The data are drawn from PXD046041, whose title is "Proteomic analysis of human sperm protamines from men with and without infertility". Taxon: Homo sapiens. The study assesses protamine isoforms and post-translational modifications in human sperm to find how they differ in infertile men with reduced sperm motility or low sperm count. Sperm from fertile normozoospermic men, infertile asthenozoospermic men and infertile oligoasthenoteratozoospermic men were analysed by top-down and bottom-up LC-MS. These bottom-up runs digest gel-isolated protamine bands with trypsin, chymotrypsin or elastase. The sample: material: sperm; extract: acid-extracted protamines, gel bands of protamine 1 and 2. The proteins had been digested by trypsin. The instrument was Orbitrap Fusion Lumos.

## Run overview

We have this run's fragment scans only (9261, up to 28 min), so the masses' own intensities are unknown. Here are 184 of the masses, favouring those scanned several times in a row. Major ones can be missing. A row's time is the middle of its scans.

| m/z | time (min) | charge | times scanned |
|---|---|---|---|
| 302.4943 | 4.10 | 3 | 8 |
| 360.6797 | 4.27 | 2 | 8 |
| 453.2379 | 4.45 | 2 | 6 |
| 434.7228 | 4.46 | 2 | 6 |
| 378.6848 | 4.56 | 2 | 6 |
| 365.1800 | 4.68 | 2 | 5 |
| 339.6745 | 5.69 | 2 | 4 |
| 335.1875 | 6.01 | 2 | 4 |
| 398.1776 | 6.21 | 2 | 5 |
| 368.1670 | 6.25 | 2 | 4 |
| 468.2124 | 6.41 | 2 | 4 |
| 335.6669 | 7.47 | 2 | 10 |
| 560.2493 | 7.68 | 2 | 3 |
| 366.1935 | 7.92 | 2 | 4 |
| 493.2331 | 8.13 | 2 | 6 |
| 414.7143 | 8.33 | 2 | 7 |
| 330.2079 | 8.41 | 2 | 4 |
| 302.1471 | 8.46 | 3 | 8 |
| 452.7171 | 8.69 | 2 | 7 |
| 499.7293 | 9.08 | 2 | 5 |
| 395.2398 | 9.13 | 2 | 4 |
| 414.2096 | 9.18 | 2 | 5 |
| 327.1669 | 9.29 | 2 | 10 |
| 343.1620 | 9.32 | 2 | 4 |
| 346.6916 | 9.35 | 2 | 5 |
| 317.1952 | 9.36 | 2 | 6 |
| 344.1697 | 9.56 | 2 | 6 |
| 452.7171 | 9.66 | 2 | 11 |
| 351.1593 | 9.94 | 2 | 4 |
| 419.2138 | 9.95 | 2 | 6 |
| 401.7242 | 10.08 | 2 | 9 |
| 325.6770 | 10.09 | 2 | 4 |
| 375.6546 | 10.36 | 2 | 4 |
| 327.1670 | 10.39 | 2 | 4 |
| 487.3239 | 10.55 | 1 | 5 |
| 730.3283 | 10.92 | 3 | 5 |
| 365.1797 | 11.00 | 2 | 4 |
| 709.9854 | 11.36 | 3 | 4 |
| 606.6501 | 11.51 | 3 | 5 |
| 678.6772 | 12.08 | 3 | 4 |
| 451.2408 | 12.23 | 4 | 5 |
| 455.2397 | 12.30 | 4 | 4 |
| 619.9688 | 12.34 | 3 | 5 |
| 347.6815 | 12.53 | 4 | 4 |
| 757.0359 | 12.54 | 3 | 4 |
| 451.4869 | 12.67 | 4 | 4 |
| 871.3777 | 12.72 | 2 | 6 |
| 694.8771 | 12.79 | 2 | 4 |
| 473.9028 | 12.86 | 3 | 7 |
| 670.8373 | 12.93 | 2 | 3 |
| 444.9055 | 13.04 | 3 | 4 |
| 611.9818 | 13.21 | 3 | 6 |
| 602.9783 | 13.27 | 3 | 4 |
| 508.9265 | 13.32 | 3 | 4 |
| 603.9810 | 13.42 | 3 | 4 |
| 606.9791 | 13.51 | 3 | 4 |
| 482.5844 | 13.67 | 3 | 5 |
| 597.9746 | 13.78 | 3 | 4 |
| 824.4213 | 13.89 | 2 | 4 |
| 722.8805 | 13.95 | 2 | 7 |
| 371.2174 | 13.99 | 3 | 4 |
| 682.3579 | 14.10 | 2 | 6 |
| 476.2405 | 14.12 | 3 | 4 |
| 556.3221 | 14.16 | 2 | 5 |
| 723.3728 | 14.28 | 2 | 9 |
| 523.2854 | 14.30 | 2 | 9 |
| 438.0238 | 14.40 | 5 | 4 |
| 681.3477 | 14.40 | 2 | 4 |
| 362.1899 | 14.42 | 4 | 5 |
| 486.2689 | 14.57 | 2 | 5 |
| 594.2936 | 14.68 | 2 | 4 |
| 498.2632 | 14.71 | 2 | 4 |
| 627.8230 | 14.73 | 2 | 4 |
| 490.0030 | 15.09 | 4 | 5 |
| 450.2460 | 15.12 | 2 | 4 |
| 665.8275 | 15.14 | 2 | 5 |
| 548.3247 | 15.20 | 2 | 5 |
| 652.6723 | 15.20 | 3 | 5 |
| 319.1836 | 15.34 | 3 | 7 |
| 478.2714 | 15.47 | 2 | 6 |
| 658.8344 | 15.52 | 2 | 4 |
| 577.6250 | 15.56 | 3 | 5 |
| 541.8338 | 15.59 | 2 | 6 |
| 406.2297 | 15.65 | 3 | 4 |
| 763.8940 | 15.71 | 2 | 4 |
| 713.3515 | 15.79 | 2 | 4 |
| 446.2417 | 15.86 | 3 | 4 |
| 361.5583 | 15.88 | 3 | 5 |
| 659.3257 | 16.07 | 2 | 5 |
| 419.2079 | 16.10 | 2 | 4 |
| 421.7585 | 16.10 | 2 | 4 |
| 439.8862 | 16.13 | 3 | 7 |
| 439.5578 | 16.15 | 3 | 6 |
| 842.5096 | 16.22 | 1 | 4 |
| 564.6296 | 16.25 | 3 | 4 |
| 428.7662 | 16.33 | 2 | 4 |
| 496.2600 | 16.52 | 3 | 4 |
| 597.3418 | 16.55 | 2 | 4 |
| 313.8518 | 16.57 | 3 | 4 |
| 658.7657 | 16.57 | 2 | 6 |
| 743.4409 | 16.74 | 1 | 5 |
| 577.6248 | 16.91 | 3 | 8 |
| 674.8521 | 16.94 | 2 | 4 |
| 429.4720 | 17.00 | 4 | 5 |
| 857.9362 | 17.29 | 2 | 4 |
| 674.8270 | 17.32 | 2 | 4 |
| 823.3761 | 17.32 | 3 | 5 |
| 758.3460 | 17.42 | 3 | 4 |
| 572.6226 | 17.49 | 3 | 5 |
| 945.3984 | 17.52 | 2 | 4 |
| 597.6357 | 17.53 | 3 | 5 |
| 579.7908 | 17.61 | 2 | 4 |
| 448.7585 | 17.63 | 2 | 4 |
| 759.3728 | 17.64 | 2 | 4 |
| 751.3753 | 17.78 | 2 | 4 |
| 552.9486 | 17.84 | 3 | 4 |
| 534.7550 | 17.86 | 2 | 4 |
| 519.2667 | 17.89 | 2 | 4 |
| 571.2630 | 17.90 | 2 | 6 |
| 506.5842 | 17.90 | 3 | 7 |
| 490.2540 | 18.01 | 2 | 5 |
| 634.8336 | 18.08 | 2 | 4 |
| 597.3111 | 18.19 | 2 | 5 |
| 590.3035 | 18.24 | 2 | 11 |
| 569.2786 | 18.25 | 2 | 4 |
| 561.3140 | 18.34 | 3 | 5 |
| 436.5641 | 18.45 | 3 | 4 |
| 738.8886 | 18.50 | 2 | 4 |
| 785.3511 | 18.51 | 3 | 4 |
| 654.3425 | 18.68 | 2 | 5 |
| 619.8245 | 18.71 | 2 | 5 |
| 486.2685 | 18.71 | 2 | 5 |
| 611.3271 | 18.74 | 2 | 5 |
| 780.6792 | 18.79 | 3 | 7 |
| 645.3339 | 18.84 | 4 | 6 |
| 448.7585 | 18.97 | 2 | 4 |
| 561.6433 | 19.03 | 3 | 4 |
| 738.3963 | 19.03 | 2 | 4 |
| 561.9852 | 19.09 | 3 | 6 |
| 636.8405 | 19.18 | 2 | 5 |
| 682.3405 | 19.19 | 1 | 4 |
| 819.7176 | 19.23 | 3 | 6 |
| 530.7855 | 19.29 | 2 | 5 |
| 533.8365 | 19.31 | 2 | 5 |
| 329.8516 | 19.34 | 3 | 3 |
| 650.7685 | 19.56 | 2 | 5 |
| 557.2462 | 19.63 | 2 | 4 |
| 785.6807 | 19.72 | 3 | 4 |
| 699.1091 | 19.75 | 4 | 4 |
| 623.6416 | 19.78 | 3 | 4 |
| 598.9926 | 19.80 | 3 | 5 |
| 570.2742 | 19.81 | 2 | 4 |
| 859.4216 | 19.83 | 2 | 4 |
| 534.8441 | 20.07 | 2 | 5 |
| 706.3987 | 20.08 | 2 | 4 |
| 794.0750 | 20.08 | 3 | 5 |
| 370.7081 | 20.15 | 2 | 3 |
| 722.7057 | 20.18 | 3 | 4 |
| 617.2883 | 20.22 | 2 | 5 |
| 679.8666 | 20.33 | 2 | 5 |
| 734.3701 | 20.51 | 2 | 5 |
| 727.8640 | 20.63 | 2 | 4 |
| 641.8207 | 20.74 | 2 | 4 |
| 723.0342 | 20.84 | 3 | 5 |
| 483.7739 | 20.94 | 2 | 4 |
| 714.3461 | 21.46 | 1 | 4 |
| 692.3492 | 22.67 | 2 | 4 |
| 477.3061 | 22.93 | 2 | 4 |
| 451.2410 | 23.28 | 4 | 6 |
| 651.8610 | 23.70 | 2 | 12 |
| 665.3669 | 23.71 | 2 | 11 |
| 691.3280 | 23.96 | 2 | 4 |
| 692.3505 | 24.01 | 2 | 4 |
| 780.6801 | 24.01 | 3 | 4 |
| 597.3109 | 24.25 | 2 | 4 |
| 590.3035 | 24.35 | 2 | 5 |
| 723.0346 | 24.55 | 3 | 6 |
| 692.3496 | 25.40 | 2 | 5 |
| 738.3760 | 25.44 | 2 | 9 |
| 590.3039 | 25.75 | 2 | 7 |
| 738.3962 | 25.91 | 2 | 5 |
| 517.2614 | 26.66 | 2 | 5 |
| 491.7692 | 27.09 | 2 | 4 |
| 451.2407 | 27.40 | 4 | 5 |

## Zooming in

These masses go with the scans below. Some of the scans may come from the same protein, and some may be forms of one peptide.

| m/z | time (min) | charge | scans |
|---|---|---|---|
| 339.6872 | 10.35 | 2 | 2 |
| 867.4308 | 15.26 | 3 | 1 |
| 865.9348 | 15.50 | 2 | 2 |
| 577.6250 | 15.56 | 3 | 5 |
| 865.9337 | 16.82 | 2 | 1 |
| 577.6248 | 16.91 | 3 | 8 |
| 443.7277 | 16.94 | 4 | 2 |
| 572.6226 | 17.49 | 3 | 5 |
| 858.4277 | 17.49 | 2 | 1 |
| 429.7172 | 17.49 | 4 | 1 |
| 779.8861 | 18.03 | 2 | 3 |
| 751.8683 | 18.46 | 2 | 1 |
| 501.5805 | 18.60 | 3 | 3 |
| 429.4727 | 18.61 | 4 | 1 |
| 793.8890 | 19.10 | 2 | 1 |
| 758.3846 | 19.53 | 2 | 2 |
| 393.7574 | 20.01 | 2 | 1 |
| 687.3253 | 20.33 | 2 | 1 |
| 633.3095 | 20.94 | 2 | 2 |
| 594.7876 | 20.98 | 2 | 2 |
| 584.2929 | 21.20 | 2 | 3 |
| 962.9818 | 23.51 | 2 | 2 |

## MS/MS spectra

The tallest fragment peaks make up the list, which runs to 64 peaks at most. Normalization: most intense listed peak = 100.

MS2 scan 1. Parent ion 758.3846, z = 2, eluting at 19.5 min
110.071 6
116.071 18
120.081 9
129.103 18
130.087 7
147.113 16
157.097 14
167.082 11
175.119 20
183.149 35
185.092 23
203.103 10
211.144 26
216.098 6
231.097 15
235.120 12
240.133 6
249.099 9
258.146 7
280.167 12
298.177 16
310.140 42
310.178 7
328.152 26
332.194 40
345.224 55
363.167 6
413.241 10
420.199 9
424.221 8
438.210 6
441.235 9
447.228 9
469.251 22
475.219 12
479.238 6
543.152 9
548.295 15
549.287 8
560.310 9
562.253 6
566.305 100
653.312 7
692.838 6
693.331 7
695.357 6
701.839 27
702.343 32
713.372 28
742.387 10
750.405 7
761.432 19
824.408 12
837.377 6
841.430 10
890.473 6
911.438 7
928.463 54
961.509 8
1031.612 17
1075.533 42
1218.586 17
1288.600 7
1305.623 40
Fragment matches: y1 (147.113); y3 (332.194); y4 (469.251); y5 (566.305); y6 (713.372); y7 (841.430); y8 (928.463); y9 (1075.533); y10 (1218.586); y11 (1305.623); y11++ (653.312); y12++ (701.839); b2 (211.144); b3 (298.177); b4 (441.235); y1-H2O (129.103); y1-NH3 (130.087); y2-NH3 (258.146); y7-NH3 (824.408); y8-NH3 (911.438); y11-NH3 (1288.600); y12-H2O++ (692.838); y12-NH3++ (693.331); b3-H2O (280.167); a2 (183.149); a4 (413.241); internal PS-CO (157.097); internal PS-H2O (167.082); internal PS (185.092); internal SE(me)-CO (203.103); internal SQ (216.098); internal SE(me) (231.097); internal PH (235.120); internal PSE(me)-H2O (310.140); internal PSE(me) (328.152); internal FSQ (363.167); internal PHGQ (420.199); internal PSE(me)F (475.219); internal PSE(me)FS (562.253); imm H (110.071); imm F (120.081); y12++ M+1 (702.343)
Match: LPSE(me)FSQFPHGQK
Confidence: good, 90%

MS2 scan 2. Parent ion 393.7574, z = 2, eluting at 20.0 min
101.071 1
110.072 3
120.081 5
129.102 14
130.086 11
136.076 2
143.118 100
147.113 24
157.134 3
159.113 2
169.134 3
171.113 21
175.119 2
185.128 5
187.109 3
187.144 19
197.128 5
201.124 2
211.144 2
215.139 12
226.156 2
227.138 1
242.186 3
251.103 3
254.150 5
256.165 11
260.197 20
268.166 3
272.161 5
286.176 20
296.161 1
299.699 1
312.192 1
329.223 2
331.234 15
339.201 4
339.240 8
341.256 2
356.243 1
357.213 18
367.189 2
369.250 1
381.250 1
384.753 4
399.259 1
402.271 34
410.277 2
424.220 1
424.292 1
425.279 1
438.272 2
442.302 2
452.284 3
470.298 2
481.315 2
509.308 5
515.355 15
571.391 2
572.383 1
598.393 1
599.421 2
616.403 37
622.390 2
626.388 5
Fragment matches: y1 (147.113); y2 (260.197); y3 (331.234); y4 (402.271); y5 (515.355); y6 (616.403); b2 (171.113); b3 (272.161); y1-H2O (129.102); y1-NH3 (130.086); y2-H2O (242.186); y6-H2O (598.393); y6-H2O++ (299.699); y7-H2O++ (356.243); b3-H2O (254.150); b5-H2O (438.272); b6-H2O (509.308); b7-H2O (622.390); a2 (143.118); p-H2O++ (384.753); internal LA-CO (157.134); internal LA (185.128); internal LT-CO (187.144); internal LT-H2O (197.128); internal LT (215.139); internal LAA (256.165); internal TLA-H2O (268.166); internal TLA (286.176); internal TLAA (357.213); internal LAAL (369.250); internal LTLA (399.259)
Match: GLTLAALK
Confidence: firm, 99%

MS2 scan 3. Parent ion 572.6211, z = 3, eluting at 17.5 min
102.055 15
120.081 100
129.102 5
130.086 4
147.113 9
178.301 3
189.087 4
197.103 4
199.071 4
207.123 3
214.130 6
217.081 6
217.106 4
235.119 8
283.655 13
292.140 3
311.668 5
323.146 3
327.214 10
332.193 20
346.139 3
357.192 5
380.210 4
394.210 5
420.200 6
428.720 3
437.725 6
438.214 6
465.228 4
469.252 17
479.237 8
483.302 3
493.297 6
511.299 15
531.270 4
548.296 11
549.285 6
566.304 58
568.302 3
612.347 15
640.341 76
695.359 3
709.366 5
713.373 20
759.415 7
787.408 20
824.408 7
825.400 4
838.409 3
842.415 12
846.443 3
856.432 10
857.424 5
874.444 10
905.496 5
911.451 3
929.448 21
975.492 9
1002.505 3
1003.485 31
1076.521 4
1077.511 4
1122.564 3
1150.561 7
Relative to scan 1, this peptide measures about 200.09 Da heavier. Shared peaks include scan 1's y1, y3, y4, y5 and y6.
Fragment matches: y1 (147.113); y3 (332.193); y4 (469.252); y5 (566.304); y5++ (283.655); y6 (713.373); y6++ (357.192); y7 (842.415); y8 (929.448); y8++ (465.228); y9 (1076.521); b2 (214.130); b3 (327.214); b5 (511.299); b6 (640.341); b7 (787.408); b7++ (394.210); b8 (874.444); b8++ (437.725); b9 (1003.485); b10 (1150.561); y1-H2O (129.102); y1-NH3 (130.086); b2-NH3 (197.103); b6-H2O++ (311.668); b8-H2O (856.432); b8-H2O++ (428.720); a5 (483.302); a6 (612.347); a7 (759.415); a8 (846.443); a9 (975.492); a10 (1122.564); internal SE-CO (189.087); internal SE-H2O (199.071); internal PH-CO (207.123); internal SE (217.081); internal PH (235.119); internal PHG (292.140); internal HGQ (323.146); internal PHGQ (420.200); imm E (102.055); imm F (120.081)
Match: GRLPSEFSQ(deam)FPHGQK
Confidence: firm, 99%

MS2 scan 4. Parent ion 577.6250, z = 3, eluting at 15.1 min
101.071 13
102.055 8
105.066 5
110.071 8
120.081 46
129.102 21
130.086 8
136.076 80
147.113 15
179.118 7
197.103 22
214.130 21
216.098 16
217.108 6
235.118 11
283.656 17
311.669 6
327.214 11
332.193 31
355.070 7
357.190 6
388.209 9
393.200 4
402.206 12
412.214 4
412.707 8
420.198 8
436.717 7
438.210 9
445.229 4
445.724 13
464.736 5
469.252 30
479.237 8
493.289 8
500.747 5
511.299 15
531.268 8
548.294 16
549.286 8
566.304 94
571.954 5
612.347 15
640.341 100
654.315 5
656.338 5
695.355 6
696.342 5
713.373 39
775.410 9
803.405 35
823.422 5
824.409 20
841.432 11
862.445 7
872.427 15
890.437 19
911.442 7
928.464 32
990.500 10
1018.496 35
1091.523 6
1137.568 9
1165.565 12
Fragment matches: no assignments
Match: no peptide assigned

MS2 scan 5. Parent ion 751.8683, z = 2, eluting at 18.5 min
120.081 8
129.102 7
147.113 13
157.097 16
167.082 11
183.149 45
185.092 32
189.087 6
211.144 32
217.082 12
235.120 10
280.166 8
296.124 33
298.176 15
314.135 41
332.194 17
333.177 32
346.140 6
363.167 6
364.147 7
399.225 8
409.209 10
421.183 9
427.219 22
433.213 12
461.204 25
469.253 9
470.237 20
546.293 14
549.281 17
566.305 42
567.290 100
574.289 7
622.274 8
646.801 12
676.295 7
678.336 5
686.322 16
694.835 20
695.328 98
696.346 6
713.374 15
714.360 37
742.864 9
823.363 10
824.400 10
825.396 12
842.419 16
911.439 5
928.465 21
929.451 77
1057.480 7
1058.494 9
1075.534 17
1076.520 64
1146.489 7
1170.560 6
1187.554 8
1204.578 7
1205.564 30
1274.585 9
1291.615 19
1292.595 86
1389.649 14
Compared with scan 3, this peptide measures about 213.12 Da lighter. Recurring here: that scan's y1, y7, y8 and y9. Shifted by that mass: scan 3's b5 to 298.176 (b3 here), b6 to 427.219 (b4 here), b7 to 574.289 (b5 here).
Fragment matches: y1 (147.113); y3 (333.177); y4 (470.237); y5 (567.290); y6 (714.360); y7 (842.419); y8 (929.451); y9 (1076.520); y10 (1205.564); y11 (1292.595); y11++ (646.801); y12 (1389.649); y12++ (695.328); b2 (211.144); b3 (298.176); b4 (427.219); b5 (574.289); b10 (1170.560); y1-H2O (129.102); y7-NH3 (825.396); y8-H2O (911.439); y10-H2O (1187.554); y11-H2O (1274.585); y12-H2O++ (686.322); b3-H2O (280.166); b4-H2O (409.209); a2 (183.149); a4 (399.225); a5 (546.293); p-H2O++ (742.864); internal PS-CO (157.097); internal PS-H2O (167.082); internal PS (185.092); internal SE-CO (189.087); internal SE (217.082); internal PH (235.120); internal PSE-H2O (296.124); internal PSE (314.135); internal FSQ (363.167); internal PHGQ(deam) (421.183); internal PSEF (461.204); internal PSEFSQ (676.295); imm F (120.081)
Match: LPSEFSQFPHGQ(deam)K
Confidence: good, 95%

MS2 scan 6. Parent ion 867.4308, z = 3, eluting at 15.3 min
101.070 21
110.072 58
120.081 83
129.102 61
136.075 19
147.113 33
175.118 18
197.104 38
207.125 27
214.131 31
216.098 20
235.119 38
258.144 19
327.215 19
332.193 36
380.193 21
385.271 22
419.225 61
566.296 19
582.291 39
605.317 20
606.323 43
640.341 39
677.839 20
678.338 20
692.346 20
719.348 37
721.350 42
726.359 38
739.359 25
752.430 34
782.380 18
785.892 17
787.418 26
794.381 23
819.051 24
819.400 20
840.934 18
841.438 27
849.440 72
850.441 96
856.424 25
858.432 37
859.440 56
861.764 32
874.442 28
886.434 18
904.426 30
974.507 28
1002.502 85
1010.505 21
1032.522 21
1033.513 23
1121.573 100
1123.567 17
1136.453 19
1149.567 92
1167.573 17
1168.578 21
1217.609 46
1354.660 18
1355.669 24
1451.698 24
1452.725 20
Against scan 3, this peptide measures about 884.43 Da heavier. Recurring here: that scan's b2, b3, b6, b7, b8, y1 and y3.
Fragment matches: y1 (147.113); y3 (332.193); y4 (419.225); y5 (582.291); y6 (719.348); y8 (904.426); y9 (1032.522); y11 (1217.609); y12 (1354.660); y12++ (677.839); y13 (1451.698); y13++ (726.359); b2 (214.131); b3 (327.215); b6 (640.341); b7 (787.418); b8 (874.442); b9 (1002.502); b10 (1149.567); b12++ (692.346); y1-H2O (129.102); y2-NH3 (258.144); b2-NH3 (197.104); b8-H2O (856.424); a9 (974.507); a10 (1121.573); p-NH3+++ (861.764); internal PH-CO (207.125); internal SQ (216.098); internal PH (235.119); internal PHGQKG (605.317); imm Q (101.070); imm H (110.072); imm F (120.081); imm Y (136.075); y12++ M+1 (678.338); y12 M+1 (1355.669)
Match: GRLPSEFSQFPHGQKGQHYSGQK
Confidence: firm, 99%

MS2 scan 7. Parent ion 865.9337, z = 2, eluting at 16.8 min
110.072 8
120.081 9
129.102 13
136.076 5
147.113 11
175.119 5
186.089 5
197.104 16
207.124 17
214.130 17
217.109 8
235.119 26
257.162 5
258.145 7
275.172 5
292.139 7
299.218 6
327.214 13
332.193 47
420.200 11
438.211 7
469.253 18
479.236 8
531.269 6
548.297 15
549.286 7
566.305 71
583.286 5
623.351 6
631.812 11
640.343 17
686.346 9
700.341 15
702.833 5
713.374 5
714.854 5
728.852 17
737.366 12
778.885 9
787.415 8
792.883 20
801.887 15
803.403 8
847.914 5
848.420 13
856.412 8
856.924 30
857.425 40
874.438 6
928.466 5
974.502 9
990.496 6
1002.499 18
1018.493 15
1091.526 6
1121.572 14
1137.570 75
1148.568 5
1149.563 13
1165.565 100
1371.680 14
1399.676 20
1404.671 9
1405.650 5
Fragment matches: no assignments
Match: unidentified

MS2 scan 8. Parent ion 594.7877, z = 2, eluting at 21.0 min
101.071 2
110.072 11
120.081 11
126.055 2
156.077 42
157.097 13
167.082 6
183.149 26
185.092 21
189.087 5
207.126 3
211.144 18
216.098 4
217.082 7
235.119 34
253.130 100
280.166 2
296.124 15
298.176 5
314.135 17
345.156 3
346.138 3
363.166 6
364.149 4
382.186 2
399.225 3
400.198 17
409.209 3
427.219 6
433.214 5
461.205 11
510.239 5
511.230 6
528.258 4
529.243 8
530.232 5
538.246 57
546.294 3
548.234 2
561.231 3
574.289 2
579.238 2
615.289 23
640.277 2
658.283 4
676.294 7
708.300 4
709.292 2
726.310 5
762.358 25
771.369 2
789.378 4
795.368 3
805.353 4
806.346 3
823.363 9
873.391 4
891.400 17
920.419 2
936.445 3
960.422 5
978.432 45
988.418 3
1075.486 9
Against scan 5, the neutral mass is about 314.16 Da lighter. Recurring here: that scan's b2, b3, b4 and b5. Moved by the same mass: scan 5's y4 to 156.077 (y1 here), y5 to 253.130 (y2 here), y6 to 400.198 (y3 here), y7 to 528.258 (y4 here), y8 to 615.289 (y5 here).
Fragment matches: y1 (156.077); y2 (253.130); y3 (400.198); y4 (528.258); y5 (615.289); y6 (762.358); y7 (891.400); y8 (978.432); y9 (1075.486); y9++ (538.246); b2 (211.144); b3 (298.176); b4 (427.219); b5 (574.289); b7 (789.378); b8 (936.445); y2-H2O (235.119); y3-H2O (382.186); y4-NH3 (511.230); y7-H2O (873.391); y8-H2O (960.422); y9-H2O++ (529.243); b3-H2O (280.166); b4-H2O (409.209); b7-H2O (771.369); a2 (183.149); a4 (399.225); a5 (546.294); internal PS-CO (157.097); internal PS-H2O (167.082); internal PS (185.092); internal SE-CO (189.087); internal SQ (216.098); internal SE (217.082); internal PSE-H2O (296.124); internal PSE (314.135); internal FSQ-H2O (345.156); internal SEF-H2O (346.138); internal FSQ (363.166); internal SEF (364.149); internal PSEF (461.205); internal FSQF (510.239); internal PSEFS (548.234); internal PSEFSQ (676.294); imm Q (101.071); imm H (110.072); imm F (120.081)
Match: LPSEFSQFPH
Confidence: firm, 99%

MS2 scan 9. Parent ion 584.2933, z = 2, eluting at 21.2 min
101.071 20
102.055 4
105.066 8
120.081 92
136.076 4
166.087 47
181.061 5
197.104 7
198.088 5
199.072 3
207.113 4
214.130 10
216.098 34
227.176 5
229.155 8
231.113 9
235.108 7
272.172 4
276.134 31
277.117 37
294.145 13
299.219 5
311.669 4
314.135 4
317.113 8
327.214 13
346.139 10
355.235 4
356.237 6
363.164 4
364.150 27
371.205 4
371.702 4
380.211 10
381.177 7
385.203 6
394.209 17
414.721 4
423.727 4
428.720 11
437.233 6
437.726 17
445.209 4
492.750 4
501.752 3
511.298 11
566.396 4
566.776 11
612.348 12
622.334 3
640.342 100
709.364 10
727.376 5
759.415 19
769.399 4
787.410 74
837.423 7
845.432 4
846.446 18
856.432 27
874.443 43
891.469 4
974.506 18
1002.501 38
Relative to scan 6, this peptide measures about 1432.70 Da lighter. The peaks in common include scan 6's b2, b3, b6, b7, b8 and b9.
Fragment matches: y1 (166.087); y2 (294.145); y3 (381.177); b2 (214.130); b3 (327.214); b5 (511.298); b6 (640.342); b7 (787.410); b7++ (394.209); b8 (874.443); b8++ (437.726); b9 (1002.501); b9++ (501.752); y2-H2O (276.134); y2-NH3 (277.117); y3-H2O (363.164); y3-NH3 (364.150); b2-NH3 (197.104); b6-H2O (622.334); b6-H2O++ (311.669); b7-H2O (769.399); b7-H2O++ (385.203); b8-H2O (856.432); b8-H2O++ (428.720); b9-H2O++ (492.750); a3 (299.219); a6 (612.348); a7 (759.415); a8 (846.446); a9 (974.506); internal SQ-H2O (198.088); internal FS-CO (207.113); internal SQ (216.098); internal FS (235.108); internal PSE (314.135); imm Q (101.071); imm E (102.055); imm F (120.081)
Match: GRLPSEFSQF
Confidence: firm, 99%

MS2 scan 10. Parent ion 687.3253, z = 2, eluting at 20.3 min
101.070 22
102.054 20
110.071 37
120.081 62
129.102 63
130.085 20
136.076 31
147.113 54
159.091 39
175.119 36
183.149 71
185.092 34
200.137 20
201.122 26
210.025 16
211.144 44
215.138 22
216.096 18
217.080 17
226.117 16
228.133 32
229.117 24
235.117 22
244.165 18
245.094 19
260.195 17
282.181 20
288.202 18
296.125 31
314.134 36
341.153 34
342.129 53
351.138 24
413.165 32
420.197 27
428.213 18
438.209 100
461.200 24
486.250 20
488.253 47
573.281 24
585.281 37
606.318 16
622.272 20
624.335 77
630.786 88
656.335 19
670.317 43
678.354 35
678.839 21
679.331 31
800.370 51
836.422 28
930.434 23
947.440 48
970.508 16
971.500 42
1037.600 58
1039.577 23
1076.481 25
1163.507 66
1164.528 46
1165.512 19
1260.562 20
Against scan 8, this peptide measures about 185.08 Da heavier. The peaks in common include scan 8's b2. Moved by the same mass: that scan's y1 to 341.153 (y3 here), y2 to 438.209 (y4 here), y3 to 585.281 (y5 here), y5 to 800.370 (y7 here), y6 to 947.440 (y8 here).
Fragment matches: y3 (341.153); y4 (438.209); y5 (585.281); y7 (800.370); y8 (947.440); y9 (1076.481); y10 (1163.507); y11 (1260.562); y11++ (630.786); b2 (211.144); y4-H2O (420.197); y11-NH3++ (622.272); a2 (183.149); internal PSE-H2O (296.125); internal PSE (314.134); internal PSEF (461.200); imm Q (101.070); imm E (102.054); imm H (110.071); imm F (120.081)
Match: LPSEFSQFPHGQ
Confidence: firm, 99%

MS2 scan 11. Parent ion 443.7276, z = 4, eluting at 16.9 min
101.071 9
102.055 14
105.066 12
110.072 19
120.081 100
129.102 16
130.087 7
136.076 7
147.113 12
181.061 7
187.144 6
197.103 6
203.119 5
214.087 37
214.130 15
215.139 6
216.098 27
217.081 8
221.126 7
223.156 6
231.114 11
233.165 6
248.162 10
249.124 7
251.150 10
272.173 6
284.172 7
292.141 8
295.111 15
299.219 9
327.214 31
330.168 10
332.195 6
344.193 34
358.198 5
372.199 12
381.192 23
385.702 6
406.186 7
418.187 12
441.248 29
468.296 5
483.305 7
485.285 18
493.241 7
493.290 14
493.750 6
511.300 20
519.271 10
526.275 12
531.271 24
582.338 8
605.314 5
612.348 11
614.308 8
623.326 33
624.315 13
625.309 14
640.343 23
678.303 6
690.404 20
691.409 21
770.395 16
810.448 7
Relative to scan 3, this peptide measures about 56.04 Da heavier. Shared peaks include that scan's b2, b3, b5, b6, y1 and y3.
Fragment matches: y1 (147.113); y3 (332.195); y4 (526.275); y5 (623.326); y6 (770.395); y6++ (385.702); b2 (214.130); b3 (327.214); b5 (511.300); b6 (640.343); y1-H2O (129.102); y1-NH3 (130.087); b2-NH3 (197.103); b5-H2O (493.290); a3 (299.219); a5 (483.305); a6 (612.348); imm Q (101.071); imm E (102.055); imm H (110.072); imm F (120.081)
Match: GRLPSEFSQFPH(cam)GQK
Confidence: fair, 75%
Alternatives: none of these, speculative, 25%

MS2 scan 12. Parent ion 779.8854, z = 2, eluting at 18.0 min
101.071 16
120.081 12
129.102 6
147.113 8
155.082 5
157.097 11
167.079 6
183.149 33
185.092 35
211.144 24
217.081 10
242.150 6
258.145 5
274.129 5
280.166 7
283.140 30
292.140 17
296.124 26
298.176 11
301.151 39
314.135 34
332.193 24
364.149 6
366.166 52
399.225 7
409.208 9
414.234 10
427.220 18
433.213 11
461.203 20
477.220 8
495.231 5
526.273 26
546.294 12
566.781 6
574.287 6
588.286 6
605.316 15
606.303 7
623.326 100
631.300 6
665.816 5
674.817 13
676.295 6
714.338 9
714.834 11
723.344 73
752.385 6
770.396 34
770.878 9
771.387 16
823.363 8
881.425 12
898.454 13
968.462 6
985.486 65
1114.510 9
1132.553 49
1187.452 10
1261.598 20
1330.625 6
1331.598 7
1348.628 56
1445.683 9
Relative to scan 1, this peptide measures about 43.00 Da heavier. The peaks in common include scan 1's b2, b3, y1 and y3. Moved by the same mass, divided by the ion's charge: that scan's y10 to 1261.598, y11 to 1348.628, y11++ to 674.817, y12++ to 723.344.
Fragment matches: y1 (147.113); y3 (332.193); y4 (526.273); y5 (623.326); y6 (770.396); y7 (898.454); y8 (985.486); y9 (1132.553); y9++ (566.781); y10 (1261.598); y10++ (631.300); y11 (1348.628); y11++ (674.817); y12 (1445.683); y12++ (723.344); b2 (211.144); b3 (298.176); b4 (427.220); b5 (574.287); y1-H2O (129.102); y2-NH3 (258.145); y5-NH3 (606.303); y7-NH3 (881.425); y8-NH3 (968.462); y11-H2O (1330.625); y11-NH3 (1331.598); y11-H2O++ (665.816); y12-H2O++ (714.338); y12-NH3++ (714.834); b3-H2O (280.166); b4-H2O (409.208); a2 (183.149); a4 (399.225); a5 (546.294); p-H2O++ (770.878); internal PS-CO (157.097); internal PS (185.092); internal SE (217.081); internal PH(cam) (292.140); internal PSE-H2O (296.124); internal PSE (314.135); internal SEF (364.149); internal PSEF (461.203); internal PH(cam)GQ (477.220); internal PSEFSQ (676.295); imm Q (101.071); imm F (120.081)
Match: LPSEFSQFPH(cam)GQK
Confidence: fair, 75%
Alternatives: none of these, speculative, 25%

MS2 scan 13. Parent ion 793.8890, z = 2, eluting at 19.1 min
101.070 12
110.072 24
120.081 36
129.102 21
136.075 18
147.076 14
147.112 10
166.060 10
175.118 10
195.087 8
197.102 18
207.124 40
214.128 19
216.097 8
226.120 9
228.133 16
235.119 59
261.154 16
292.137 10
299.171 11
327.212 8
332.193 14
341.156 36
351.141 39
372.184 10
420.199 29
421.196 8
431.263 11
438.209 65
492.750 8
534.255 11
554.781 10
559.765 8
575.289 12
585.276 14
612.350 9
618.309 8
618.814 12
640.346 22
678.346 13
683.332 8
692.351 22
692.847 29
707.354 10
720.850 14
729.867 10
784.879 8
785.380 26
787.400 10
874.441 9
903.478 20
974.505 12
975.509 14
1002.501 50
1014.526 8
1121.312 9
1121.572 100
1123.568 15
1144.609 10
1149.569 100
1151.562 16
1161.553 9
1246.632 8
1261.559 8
Relative to scan 10, the neutral mass is about 213.13 Da heavier. The peaks in common include that scan's y3, y4 and y5.
Fragment matches: y1 (147.076); y3 (341.156); y4 (438.209); y5 (585.276); b2 (214.128); b3 (327.212); b6 (640.346); b7 (787.400); b8 (874.441); b9 (1002.501); b10 (1149.569); b10++ (575.289); b11 (1246.632); b12++ (692.351); b13++ (720.850); y4-H2O (420.199); b2-NH3 (197.102); b9-H2O++ (492.750); b12-H2O++ (683.332); a9 (974.505); a10 (1121.572); p-H2O++ (784.879); p-NH3++ (785.380); internal HG (195.087); internal PH-CO (207.124); internal SQ (216.097); internal PH (235.119); imm Q (101.070); imm H (110.072); imm F (120.081); b12++ M+1 (692.847); a9 M+1 (975.509)
Match: GRLPSEFSQFPHGQ
Confidence: firm, 99%

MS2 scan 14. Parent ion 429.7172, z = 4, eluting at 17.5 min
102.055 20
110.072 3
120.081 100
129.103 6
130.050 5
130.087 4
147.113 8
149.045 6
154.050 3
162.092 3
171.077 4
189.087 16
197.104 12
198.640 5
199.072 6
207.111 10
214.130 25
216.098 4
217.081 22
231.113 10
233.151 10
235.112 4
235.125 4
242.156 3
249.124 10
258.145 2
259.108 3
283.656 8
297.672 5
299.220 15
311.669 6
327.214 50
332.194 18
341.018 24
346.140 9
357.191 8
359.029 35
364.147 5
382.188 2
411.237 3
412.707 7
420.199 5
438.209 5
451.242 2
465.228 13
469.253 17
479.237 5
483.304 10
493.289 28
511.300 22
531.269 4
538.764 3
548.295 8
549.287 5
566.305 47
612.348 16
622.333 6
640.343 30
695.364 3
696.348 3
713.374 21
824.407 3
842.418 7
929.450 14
The same neutral mass as scan 3, at another charge and at about the same time. Shared peaks include scan 3's y4, y5, y5++, y6, y6++, y7, y8 and y8++.
Fragment matches: y1 (147.113); y3 (332.194); y4 (469.253); y5 (566.305); y5++ (283.656); y6 (713.374); y6++ (357.191); y7 (842.418); y8 (929.450); y8++ (465.228); y9++ (538.764); b2 (214.130); b3 (327.214); b5 (511.300); b6 (640.343); y1-H2O (129.103); y1-NH3 (130.087); y2-NH3 (258.145); y4-H2O (451.242); y6-NH3 (696.348); b2-NH3 (197.104); b5-H2O (493.289); b6-H2O (622.333); b6-H2O++ (311.669); a3 (299.220); a5 (483.304); a6 (612.348); internal SE-CO (189.087); internal SE-H2O (199.072); internal SE (217.081); internal FPH (382.188); internal PHGQ (420.199); imm E (102.055); imm H (110.072); imm F (120.081)
Match: GRLPSEFSQ(deam)FPHGQK
Confidence: firm, 98%

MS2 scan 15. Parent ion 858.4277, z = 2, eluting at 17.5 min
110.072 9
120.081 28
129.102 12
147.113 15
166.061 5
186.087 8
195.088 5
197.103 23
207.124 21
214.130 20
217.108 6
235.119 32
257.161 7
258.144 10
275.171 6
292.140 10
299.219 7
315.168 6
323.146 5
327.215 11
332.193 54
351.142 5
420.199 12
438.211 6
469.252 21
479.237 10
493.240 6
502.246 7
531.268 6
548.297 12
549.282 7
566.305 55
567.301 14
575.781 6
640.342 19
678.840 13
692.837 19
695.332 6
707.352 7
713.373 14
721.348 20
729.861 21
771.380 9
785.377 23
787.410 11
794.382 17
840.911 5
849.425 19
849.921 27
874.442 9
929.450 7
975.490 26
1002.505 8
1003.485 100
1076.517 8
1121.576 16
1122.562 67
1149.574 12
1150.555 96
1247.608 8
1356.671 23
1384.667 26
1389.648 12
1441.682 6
Same neutral mass as scan 3, at another charge and at about the same time. Shared peaks include scan 3's b10, y1, y3, y4, y5, y6, y8 and y9.
Fragment matches: y1 (147.113); y2 (275.171); y3 (332.193); y4 (469.252); y5 (566.305); y6 (713.373); y8 (929.450); y9 (1076.517); y12 (1389.648); y12++ (695.332); b2 (214.130); b3 (327.215); b6 (640.342); b7 (787.410); b8 (874.442); b9 (1003.485); b9++ (502.246); b10 (1150.555); b10++ (575.781); b11 (1247.608); b12 (1384.667); b12++ (692.837); b13 (1441.682); b13++ (721.348); b14++ (785.377); y1-H2O (129.102); y2-H2O (257.161); y2-NH3 (258.144); y3-NH3 (315.168); y5-NH3 (549.282); b2-NH3 (197.103); b9-H2O++ (493.240); a3 (299.219); a9 (975.490); a10 (1122.562); a12 (1356.671); p-H2O++ (849.425); p-NH3++ (849.921); internal GQ (186.087); internal HG (195.088); internal PH-CO (207.124); internal PH (235.119); internal PHG (292.140); internal HGQ (323.146); internal PHGQ (420.199); imm H (110.072); imm F (120.081)
Match: GRLPSEFSQ(deam)FPHGQK
Confidence: firm, 99%

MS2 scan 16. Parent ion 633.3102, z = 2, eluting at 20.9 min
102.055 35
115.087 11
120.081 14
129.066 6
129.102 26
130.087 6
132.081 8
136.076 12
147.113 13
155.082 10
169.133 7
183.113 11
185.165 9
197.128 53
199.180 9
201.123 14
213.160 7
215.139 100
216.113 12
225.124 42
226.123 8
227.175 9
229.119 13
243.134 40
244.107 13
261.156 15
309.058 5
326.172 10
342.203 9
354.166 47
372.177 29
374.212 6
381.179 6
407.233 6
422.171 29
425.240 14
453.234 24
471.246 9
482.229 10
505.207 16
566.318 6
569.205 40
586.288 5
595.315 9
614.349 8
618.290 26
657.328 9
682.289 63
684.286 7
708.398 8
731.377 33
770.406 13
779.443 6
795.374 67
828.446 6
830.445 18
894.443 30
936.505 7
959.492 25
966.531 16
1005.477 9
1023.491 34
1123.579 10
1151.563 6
Fragment matches: y1 (147.113); y3 (422.171); y4 (569.205); y5 (682.289); y6 (795.374); y7 (894.443); y8 (1023.491); b2 (243.134); b3 (372.177); b4 (471.246); y1-H2O (129.102); y1-NH3 (130.087); y4-CH4SO (505.207); y5-CH4SO (618.290); y6-CH4SO (731.377); y7-CH4SO (830.445); y8-CH4SO (959.492); y8-H2O (1005.477); b2-H2O (225.124); b3-H2O (354.166); b4-H2O (453.234); b5-H2O (566.318); a1 (102.055); a2 (215.139); internal VL-CO (185.165); internal LL-CO (199.180); internal EV-CO (201.123); internal VL (213.160); internal LL (227.175); internal EV (229.119); internal LEV (342.203); internal LLM(ox) (374.212)
Match: ELEVLLM(ox)C(cam)N(deam)K
Confidence: firm, 99%

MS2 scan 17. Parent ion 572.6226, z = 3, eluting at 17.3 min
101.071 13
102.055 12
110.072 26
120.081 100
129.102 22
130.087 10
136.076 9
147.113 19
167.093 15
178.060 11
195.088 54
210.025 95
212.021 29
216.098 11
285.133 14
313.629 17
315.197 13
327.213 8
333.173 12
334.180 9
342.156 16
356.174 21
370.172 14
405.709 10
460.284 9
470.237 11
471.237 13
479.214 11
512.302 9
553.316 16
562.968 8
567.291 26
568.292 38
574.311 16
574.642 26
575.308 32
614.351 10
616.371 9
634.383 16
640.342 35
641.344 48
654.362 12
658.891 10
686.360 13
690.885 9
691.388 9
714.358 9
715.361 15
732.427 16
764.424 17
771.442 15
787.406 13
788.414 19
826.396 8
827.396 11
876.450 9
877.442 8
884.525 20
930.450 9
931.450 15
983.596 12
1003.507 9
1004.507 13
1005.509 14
The same precursor as scan 3 and at about the same time. A modification may sit on another residue here, which would move the fragments between the two sites. The peaks in common include that scan's b3, b6, b7 and y1.
Fragment matches: y1 (147.113); y3 (333.173); y3++ (167.093); y4 (470.237); y5 (567.291); y6 (714.358); b3 (327.213); b6 (640.342); b7 (787.406); y1-H2O (129.102); y1-NH3 (130.087); imm Q (101.071); imm E (102.055); imm H (110.072); imm F (120.081)
Match: GRLPSEFSQFPHGQ(deam)K
Confidence: firm, 98%

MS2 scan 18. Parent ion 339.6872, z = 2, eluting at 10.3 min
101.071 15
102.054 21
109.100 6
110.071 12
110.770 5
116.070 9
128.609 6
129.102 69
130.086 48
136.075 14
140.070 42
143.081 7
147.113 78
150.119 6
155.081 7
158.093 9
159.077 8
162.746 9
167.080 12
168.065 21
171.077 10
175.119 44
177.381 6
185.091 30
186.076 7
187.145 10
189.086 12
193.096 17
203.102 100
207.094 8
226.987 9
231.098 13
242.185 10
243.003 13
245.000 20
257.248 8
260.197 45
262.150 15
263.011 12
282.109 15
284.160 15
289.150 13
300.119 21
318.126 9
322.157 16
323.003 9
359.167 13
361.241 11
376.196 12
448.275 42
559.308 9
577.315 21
Fragment matches: no assignments
Match: no reliable match

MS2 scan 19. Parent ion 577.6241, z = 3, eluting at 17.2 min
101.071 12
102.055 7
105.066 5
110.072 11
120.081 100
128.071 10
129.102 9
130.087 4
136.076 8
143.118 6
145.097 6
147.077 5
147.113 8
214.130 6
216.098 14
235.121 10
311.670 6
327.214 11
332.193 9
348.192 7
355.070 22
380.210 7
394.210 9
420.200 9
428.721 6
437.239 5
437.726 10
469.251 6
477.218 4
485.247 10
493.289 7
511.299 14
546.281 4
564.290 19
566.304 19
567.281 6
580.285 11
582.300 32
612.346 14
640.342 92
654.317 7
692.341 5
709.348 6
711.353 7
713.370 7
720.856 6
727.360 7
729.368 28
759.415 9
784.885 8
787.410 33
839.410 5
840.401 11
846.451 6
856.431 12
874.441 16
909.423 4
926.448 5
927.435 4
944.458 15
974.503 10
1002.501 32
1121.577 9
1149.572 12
Fragment matches: no assignments
Match: no peptide assigned

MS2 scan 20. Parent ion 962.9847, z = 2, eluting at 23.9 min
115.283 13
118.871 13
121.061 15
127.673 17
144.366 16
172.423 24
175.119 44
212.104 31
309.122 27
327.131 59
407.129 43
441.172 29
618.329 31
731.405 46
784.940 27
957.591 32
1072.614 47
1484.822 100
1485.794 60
Fragment matches: y1 (175.119); y5 (618.329); y6 (731.405); y8 (957.591); y9 (1072.614); y13 (1484.822); b2 (212.104); b4 (441.172); b3-NH3 (309.122); internal PND (327.131)
Match: NPNDPDTVDIILQSLDR
Confidence: good, 90%

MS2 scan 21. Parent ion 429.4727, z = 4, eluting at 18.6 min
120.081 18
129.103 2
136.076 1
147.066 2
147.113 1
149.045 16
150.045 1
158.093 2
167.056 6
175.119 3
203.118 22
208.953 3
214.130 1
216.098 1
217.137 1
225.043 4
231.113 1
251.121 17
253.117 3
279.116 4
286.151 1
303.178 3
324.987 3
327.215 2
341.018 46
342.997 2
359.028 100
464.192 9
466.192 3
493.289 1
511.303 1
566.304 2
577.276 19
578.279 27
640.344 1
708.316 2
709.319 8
Relative to scan 14, the neutral mass is about 0.98 Da lighter. Shared peaks include that scan's b2, b3, b5, b6, y1 and y5.
Fragment matches: y1 (147.113); y5 (566.304); b2 (214.130); b3 (327.215); b5 (511.303); b6 (640.344); y1-H2O (129.103); b5-H2O (493.289); imm F (120.081)
Match: GRLPSEFSQFPHGQK
Confidence: good, 90%

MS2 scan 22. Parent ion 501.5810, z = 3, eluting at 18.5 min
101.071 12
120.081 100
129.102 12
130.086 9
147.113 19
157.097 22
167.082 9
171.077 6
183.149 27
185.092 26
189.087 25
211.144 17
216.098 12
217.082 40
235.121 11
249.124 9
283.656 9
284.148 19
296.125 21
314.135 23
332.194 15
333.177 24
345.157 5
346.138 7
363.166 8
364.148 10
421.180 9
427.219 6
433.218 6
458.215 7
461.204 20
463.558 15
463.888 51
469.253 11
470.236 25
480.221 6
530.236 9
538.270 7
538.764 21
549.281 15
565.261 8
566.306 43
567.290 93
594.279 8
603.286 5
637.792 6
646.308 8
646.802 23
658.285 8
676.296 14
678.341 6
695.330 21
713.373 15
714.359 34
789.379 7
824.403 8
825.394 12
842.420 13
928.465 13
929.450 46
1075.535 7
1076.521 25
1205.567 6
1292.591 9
Same neutral mass as scan 5, at another charge and at about the same time. Recurring here: scan 5's y6, y7, y8, y9, y10, y11, y11++ and y12++.
Fragment matches: y1 (147.113); y3 (333.177); y4 (470.236); y5 (567.290); y5++ (284.148); y6 (714.359); y7 (842.420); y8 (929.450); y9 (1076.521); y9++ (538.764); y10 (1205.567); y10++ (603.286); y11 (1292.591); y11++ (646.802); y12++ (695.330); y12+++ (463.888); b2 (211.144); b4 (427.219); b7 (789.379); y1-H2O (129.102); y1-NH3 (130.086); y7-NH3 (825.394); y10-H2O++ (594.279); y11-H2O++ (637.792); a2 (183.149); internal PS-CO (157.097); internal PS-H2O (167.082); internal PS (185.092); internal SE-CO (189.087); internal SQ (216.098); internal SE (217.082); internal PH (235.121); internal PSE-H2O (296.125); internal PSE (314.135); internal FSQ-H2O (345.157); internal SEF-H2O (346.138); internal FSQ (363.166); internal SEF (364.148); internal PSEF (461.204); internal PSEFSQ (676.296); imm Q (101.071); imm F (120.081)
Match: LPSEFSQFPHGQ(deam)K
Confidence: good, 90%
Alternatives: LPSEFSQ(deam)FPHGQK, speculative, 5%
Too few site-determining ions to place the modification firmly.

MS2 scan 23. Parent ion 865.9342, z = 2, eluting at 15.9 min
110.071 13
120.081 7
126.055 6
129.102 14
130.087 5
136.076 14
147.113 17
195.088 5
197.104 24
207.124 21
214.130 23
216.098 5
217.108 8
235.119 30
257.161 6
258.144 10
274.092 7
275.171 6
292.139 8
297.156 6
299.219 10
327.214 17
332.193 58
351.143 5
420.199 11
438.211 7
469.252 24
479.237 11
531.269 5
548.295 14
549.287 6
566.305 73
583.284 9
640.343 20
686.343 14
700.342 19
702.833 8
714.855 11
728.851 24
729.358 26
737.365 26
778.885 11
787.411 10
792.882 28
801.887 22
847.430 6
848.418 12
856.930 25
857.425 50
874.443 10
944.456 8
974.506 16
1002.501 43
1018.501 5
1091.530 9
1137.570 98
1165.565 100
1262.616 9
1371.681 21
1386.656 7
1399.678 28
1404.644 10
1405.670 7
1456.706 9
Fragment matches: no assignments
Match: unknown

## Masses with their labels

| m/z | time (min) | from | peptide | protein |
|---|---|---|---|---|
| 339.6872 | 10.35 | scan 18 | not assigned | - |
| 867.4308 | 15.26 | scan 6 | GRLPSEFSQFPHGQKGQHYSGQK | SEMG1 |
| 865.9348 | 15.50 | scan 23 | not assigned | - |
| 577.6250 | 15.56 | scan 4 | not assigned | - |
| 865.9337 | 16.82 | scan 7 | not assigned | - |
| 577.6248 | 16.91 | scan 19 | not assigned | - |
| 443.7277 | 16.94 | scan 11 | GRLPSEFSQFPH(cam)GQK (uncertain) | SEMG1, if the peptide is right |
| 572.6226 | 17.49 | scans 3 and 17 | GRLPSEFSQ(deam)FPHGQK | SEMG1 |
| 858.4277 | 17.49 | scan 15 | GRLPSEFSQ(deam)FPHGQK | SEMG1 |
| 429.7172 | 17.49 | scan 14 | GRLPSEFSQ(deam)FPHGQK | SEMG1 |
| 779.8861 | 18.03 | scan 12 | LPSEFSQFPH(cam)GQK (uncertain) | SEMG1, if the peptide is right |
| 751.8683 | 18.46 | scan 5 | LPSEFSQFPHGQ(deam)K | SEMG1 |
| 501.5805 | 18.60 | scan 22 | LPSEFSQFPHGQ(deam)K (site uncertain) | SEMG1 |
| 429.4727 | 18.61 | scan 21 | GRLPSEFSQFPHGQK | SEMG1 |
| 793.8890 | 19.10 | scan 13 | GRLPSEFSQFPHGQ | SEMG1 |
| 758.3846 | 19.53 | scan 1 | LPSE(me)FSQFPHGQK | SEMG1 |
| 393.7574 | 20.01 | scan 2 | GLTLAALK | H1-7 |
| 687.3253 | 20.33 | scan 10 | LPSEFSQFPHGQ | SEMG1 |
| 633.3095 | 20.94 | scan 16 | ELEVLLM(ox)C(cam)N(deam)K | RPL32 |
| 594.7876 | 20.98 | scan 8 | LPSEFSQFPH | SEMG1 |
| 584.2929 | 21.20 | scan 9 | GRLPSEFSQF | SEMG1 |
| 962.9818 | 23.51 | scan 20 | NPNDPDTVDIILQSLDR | HRNR, a contaminant |

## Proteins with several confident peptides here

- Scans 1, 3, 5, 6, 8, 9, 10, 13, 14, 15, 17, 21 and 22: 7 peptides of Semenogelin-1 (SEMG1, P04279). These scans cover residues 30-52 of its 462 residues. Scans 11 and 12 may belong here too.